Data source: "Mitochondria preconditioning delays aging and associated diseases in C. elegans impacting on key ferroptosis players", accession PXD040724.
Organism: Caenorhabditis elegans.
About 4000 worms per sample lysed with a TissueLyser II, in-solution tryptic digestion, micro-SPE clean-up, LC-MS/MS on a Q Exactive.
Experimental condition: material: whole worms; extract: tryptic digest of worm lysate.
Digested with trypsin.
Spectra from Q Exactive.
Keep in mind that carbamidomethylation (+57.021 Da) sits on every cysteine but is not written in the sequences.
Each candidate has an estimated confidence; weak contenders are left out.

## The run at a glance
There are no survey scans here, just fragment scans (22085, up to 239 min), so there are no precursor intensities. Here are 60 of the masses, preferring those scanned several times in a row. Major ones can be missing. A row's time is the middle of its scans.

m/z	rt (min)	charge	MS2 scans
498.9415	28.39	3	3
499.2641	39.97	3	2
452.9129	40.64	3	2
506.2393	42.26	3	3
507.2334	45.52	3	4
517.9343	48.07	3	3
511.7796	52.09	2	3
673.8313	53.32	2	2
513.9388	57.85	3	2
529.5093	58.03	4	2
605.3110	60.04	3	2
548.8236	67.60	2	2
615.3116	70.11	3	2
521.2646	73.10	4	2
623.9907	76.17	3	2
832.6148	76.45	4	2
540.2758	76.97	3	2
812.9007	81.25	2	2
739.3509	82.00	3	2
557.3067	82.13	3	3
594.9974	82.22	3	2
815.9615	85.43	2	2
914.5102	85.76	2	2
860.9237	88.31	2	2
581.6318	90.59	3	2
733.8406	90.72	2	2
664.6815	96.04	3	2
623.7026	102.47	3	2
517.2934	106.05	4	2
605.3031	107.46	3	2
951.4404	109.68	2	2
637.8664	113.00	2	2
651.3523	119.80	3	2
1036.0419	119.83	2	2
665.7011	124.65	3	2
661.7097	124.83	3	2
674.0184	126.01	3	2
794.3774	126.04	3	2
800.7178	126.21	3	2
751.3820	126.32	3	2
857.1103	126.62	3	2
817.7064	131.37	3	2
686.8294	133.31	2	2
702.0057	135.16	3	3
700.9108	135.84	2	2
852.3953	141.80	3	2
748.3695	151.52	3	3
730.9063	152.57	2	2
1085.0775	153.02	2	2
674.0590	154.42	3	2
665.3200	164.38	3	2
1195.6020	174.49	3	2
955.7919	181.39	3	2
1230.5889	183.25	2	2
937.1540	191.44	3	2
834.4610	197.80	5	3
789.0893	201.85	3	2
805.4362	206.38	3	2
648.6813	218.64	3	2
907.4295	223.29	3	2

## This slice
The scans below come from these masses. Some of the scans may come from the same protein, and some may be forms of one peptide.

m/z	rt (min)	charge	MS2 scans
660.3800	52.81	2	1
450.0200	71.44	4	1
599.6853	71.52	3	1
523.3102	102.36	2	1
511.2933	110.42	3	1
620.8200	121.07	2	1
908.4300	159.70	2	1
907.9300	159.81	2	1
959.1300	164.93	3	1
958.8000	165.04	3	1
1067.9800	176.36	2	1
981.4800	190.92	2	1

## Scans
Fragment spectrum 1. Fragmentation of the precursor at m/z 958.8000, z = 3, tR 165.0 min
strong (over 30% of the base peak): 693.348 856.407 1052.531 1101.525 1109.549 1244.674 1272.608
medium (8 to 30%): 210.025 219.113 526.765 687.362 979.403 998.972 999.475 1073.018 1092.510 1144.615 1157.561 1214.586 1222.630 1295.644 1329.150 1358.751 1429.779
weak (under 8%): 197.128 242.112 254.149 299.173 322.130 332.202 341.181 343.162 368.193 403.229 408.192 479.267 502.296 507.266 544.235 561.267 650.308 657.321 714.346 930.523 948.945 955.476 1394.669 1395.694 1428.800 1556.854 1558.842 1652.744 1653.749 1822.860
Top hit: AFLDNLGFTSREEGDLGPVYGFQWR
P(correct): 99%
Protein: Thymidylate synthase (Q9Y052)
Peak assignments: y6 = 856.41, y9 = 1109.55, y8 = 1052.53, y5 = 693.35, b11 = 1222.63, b2 = 219.11, y21^2 = 1214.59, y9-NH3 = 1092.51, y17^2+i = 999.48, y20^2 = 1157.56, y17^2 = 998.97, y8^2 = 526.77, b15+i = 1653.75, internal-LDN = 343.16, b15 = 1652.74, b17 = 1822.86, y12 = 1394.67, b6-NH3 = 657.32, y7 = 955.48, b5-NH3 = 544.24, b5 = 561.27, b7-NH3 = 714.35, internal-GPV = 254.15, b3 = 332.20, internal-PV = 197.13

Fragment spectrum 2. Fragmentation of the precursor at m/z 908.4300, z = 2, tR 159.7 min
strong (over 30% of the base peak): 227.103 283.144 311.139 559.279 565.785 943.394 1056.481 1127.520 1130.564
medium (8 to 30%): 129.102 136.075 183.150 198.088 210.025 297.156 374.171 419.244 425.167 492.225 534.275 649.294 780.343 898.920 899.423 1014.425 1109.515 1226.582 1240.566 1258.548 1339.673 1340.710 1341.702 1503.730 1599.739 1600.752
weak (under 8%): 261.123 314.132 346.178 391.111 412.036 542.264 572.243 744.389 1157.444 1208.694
Top hit: QSPEFVALYMDDMLR picked at isotope +1
P(correct): 95%
Protein: Cullin-3 (cul-3, Q17391)
Peak assignments: y9 = 1127.52, y7 = 943.39, internal-PE = 227.10, y8 = 1056.48, y13+i = 1600.75, Y immonium = 136.08, y10 = 1226.58, b4-NH3 = 425.17, parent-NH3^2 = 899.42, internal-PEF = 374.17, parent-H2O^2 = 898.92, y3 = 419.24, y6 = 780.34, y13 = 1599.74, b2-H2O = 198.09, y9-H2O = 1109.52, y4 = 534.28, y5 = 649.29, b5-NH3 = 572.24, internal-SPE = 314.13

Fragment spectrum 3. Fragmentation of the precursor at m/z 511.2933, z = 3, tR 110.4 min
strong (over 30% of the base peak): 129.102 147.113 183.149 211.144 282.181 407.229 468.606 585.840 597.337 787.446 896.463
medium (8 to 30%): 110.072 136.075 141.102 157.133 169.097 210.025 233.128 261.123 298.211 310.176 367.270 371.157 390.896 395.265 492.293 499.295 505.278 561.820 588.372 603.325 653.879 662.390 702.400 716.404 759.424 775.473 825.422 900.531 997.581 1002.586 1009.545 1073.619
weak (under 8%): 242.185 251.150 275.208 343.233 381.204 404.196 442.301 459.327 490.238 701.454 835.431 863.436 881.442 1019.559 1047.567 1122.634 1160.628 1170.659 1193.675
Top hit: GAPLAIIAFRDPYK
P(correct): 99%
Protein: Large ribosomal subunit protein uL2 (rpl-8, Q9XVF7)
Peak assignments: y3 = 407.23, y10^2 = 597.34, y1-H2O = 129.10, internal-APL = 282.18, y1 = 147.11, y12^3 = 468.61, y7 = 896.46, y8 = 1009.55, y11^2 = 653.88, internal-PLAI = 395.27, y8^2 = 505.28, y2 = 310.18, y6 = 825.42, Y immonium = 136.08, y12^2 = 702.40, internal-LAI = 298.21, y9^2 = 561.82, y9 = 1122.63, internal-AFRD = 490.24, y10 = 1193.68

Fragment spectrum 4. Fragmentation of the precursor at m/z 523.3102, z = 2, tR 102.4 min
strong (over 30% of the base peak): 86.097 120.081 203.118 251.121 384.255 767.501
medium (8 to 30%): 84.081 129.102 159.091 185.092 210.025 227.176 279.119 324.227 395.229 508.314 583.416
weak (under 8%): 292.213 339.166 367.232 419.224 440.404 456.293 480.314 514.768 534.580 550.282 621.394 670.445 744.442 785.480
Top hit: FMPSPIIIK
P(correct): 90%
Protein: Cullin-3 (cul-3, Q17391)
Peak assignments: L/I immonium = 86.10, a2 = 251.12, F immonium = 120.08, y7^2 = 384.26, y7 = 767.50, y5 = 583.42, y1-H2O = 129.10, internal-PSPII = 508.31, internal-PS = 185.09, internal-PSPI = 395.23, K-NH3 immonium = 84.08, internal-II = 227.18, b2 = 279.12, internal-PII = 324.23, y6 = 670.45, y5^2 = 292.21, internal-PSPIII = 621.39

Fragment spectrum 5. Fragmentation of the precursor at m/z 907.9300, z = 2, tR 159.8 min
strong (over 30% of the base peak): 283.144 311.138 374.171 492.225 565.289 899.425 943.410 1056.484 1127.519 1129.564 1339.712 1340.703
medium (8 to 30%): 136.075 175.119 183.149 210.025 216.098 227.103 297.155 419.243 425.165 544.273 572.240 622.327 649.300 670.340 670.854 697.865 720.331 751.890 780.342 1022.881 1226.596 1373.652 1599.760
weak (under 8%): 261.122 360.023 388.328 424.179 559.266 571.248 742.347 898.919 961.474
Top hit: QSPEFVALYMDDMLR
P(correct): 99%
Protein: Cullin-3 (cul-3, Q17391)
Peak assignments: y9 = 1127.52, y7 = 943.41, y8 = 1056.48, internal-PEF = 374.17, parent-NH3^2 = 899.43, Y immonium = 136.08, y11 = 1373.65, y13 = 1599.76, y10 = 1226.60, y1 = 175.12, b4-NH3 = 425.17, b2 = 216.10, y3 = 419.24, b5-NH3 = 572.24, y5 = 649.30, internal-PEFVA = 544.27, y6 = 780.34, b7-NH3 = 742.35, b5-H2O = 571.25, parent-H2O^2 = 898.92, b4-H2O = 424.18
Likely interfering peptide: YFYPLPAQIIDGMER/2 at m/z 906.95, with b2 = 311.14, y4 = 492.23, y6 = 720.33, y8 = 961.47, y10 = 1129.56, y12 = 1339.71

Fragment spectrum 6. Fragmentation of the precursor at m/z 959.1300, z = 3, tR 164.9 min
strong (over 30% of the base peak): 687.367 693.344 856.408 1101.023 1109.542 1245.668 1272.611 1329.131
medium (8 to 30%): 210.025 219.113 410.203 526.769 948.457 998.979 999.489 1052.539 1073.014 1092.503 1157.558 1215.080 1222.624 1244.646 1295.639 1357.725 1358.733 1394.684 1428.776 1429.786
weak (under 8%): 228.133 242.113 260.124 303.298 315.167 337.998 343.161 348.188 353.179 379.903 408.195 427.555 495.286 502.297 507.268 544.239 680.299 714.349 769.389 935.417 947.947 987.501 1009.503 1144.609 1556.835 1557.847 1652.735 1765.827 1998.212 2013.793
Against scan 1, the neutral mass is about 0.99 Da heavier. The peaks in common include scan 1's y5, y6, y8, y8^2, y9, y12, y17^2 and y20^2. Shifted by that mass, divided by the ion's charge: scan 1's y21^2 to 1215.08.
Top hit: AFLDN[Deamidated]LGFTSREEGDLGPVYGFQWR
P(correct): 98%
Protein: Thymidylate synthase (Q9Y052)
Peak assignments: y19^2 = 1101.02, y6 = 856.41, y5 = 693.34, y23^2 = 1329.13, y9 = 1109.54, y8 = 1052.54, y10 = 1222.62, b2 = 219.11, y20^2 = 1157.56, y21^2 = 1215.08, y8^2 = 526.77, y17^2 = 998.98, y19-NH3^2 = 1092.50, y16^2 = 948.46, y12 = 1394.68, b7-H2O = 714.35, internal-GDLG = 343.16, b5-H2O = 544.24

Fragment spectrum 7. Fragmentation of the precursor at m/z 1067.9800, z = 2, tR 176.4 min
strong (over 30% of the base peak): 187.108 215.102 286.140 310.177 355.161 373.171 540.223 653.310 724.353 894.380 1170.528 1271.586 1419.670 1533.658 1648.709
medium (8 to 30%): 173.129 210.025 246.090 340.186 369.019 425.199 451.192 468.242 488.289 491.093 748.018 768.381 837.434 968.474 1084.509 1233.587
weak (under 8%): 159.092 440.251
Top hit: DVASIDDFTSDMIALDDYK picked at isotope +1
P(correct): 99%
Protein: Thymidylate synthase (Q9Y052)
Peak assignments: b4-H2O = 355.16, y14 = 1648.71, y6 = 724.35, y11 = 1271.59, b2 = 215.10, y10 = 1170.53, y4 = 540.22, b3 = 286.14, y5 = 653.31, a2 = 187.11, y2 = 310.18, b4 = 373.17, y13 = 1533.66, y3 = 425.20, y7 = 837.43, b5-H2O = 468.24, y8 = 968.47

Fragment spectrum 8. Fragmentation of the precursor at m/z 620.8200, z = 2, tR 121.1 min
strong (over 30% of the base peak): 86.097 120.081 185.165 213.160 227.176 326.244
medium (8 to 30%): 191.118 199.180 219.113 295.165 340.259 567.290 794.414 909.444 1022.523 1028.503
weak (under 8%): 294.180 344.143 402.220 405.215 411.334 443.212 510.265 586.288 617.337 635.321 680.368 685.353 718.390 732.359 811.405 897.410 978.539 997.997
Top hit: AFLDNLGFTSR
P(correct): 99%
Protein: Thymidylate synthase (Q9Y052)
Peak assignments: L/I immonium = 86.10, F immonium = 120.08, a2 = 191.12, y5 = 567.29, b2 = 219.11, y8 = 909.44, y7 = 794.41, y9 = 1022.52, y6 = 680.37, y4 = 510.27

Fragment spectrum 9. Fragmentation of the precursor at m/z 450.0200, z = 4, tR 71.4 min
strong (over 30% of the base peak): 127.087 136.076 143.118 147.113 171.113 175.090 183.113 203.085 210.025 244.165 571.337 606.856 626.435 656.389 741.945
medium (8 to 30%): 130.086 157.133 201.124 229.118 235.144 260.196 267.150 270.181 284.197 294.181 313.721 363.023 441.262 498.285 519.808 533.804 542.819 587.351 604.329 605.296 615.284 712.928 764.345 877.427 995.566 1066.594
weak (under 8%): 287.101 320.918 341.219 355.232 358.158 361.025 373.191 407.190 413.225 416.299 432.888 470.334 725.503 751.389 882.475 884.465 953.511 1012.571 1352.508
Top hit: AMIGLVAGGGRTDKPLLK
P(correct): 90%
Protein: Large ribosomal subunit protein uL2 (rpl-8, Q9XVF7)
Peak assignments: y12^2 = 606.86, y11^2 = 571.34, a2 = 175.09, b2 = 203.09, y1 = 147.11, y2 = 260.20, internal-GLV = 270.18, y1-NH3 = 130.09, internal-IGL = 284.20, y14^2 = 712.93, b4 = 373.19, y4 = 470.33, internal-GLVA = 341.22

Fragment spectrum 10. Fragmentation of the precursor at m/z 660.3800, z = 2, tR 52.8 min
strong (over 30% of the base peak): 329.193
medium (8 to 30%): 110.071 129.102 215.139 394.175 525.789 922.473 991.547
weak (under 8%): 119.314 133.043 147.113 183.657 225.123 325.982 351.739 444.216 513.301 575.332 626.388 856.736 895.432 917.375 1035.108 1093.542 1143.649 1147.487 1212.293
Top hit: GLVKDIIHDPGR
P(correct): 90%
Protein: Large ribosomal subunit protein uL2 (rpl-8, Q9XVF7)
Peak assignments: y3 = 329.19, b9 = 991.55, y8 = 922.47, y9^2 = 525.79, H immonium = 110.07, b6 = 626.39, y10^2 = 575.33, y4 = 444.22, b5 = 513.30

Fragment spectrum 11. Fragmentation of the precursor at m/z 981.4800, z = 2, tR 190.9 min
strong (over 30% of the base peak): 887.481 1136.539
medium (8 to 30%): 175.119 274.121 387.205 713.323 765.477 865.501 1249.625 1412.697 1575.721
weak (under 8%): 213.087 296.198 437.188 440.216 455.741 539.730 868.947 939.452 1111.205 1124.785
Top hit: LCLYYLPEIFSCLDR
P(correct): 90%
Protein: Ig-like and fibronectin type-III domain-containing protein 2 (igdb-2, O18023)
Peak assignments: y9 = 1136.54, b2 = 274.12, y11 = 1412.70, y10 = 1249.63, b3 = 387.21, b5 = 713.32, y1 = 175.12, internal-LYY = 440.22

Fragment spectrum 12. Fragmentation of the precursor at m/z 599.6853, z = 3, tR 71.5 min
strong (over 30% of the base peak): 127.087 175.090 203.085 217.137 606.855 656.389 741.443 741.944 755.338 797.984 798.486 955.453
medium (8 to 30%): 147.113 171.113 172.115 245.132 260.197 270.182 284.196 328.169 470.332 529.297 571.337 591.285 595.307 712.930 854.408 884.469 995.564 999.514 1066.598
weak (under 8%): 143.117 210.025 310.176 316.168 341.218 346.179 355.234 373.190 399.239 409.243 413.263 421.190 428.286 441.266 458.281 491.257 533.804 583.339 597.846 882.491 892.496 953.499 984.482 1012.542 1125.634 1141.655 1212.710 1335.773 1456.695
The same neutral mass as scan 9, in a different charge state and at about the same time. Recurring here: that scan's b2, b4, y1, y2, y4, y11^2, y12^2 and y14^2.
Top hit: AMIGLVAGGGRTDKPLLK
P(correct): 90%
Protein: Large ribosomal subunit protein uL2 (rpl-8, Q9XVF7)
Peak assignments: y15^2+i = 741.94, y15^2 = 741.44, internal-MI-CO = 217.14, y16^2+i = 798.49, y16^2 = 797.98, b2 = 203.09, a2 = 175.09, y12^2 = 606.86, y14^2 = 712.93, y11^2 = 571.34, internal-MI = 245.13, internal-IG = 171.11, internal-GLV = 270.18, y4 = 470.33, y1 = 147.11, internal-IGL = 284.20, y2 = 260.20, y12 = 1212.71, internal-GLVA = 341.22, internal-IG-CO = 143.12, b4 = 373.19, y12-H2O^2 = 597.85, b3 = 316.17, y7-NH3^2 = 399.24

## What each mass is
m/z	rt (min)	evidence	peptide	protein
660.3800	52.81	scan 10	GLVKDIIHDPGR	rpl-8
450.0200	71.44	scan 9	AMIGLVAGGGRTDKPLLK	rpl-8
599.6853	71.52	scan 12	AMIGLVAGGGRTDKPLLK	rpl-8
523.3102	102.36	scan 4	FMPSPIIIK	cul-3
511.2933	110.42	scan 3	GAPLAIIAFRDPYK	rpl-8
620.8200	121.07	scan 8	AFLDNLGFTSR	Thymidylate synthase (Q9Y052)
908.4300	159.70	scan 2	QSPEFVALYMDDMLR picked at isotope +1	cul-3
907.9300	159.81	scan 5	QSPEFVALYMDDMLR	cul-3
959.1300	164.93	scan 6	AFLDN[Deamidated]LGFTSREEGDLGPVYGFQWR	Thymidylate synthase (Q9Y052)
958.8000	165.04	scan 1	AFLDNLGFTSREEGDLGPVYGFQWR	Thymidylate synthase (Q9Y052)
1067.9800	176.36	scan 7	DVASIDDFTSDMIALDDYK picked at isotope +1	Thymidylate synthase (Q9Y052)
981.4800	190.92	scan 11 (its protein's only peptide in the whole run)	LCLYYLPEIFSCLDR	igdb-2 (rests on one peptide)

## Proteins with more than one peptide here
- Scans 1, 6, 7 and 8: 3 peptides of Thymidylate synthase (Q9Y052). These scans cover residues 118-142 and 286-304 of its 315 residues.
- Scans 2, 4 and 5: 2 peptides of Cullin-3 (cul-3, Q17391). These scans cover residues 389-403 and 743-751 of its 777 residues.
- Scans 3, 9, 10 and 12: 3 peptides of Large ribosomal subunit protein uL2 (rpl-8, Q9XVF7). These scans cover residues 43-68 and 164-181 of its 260 residues.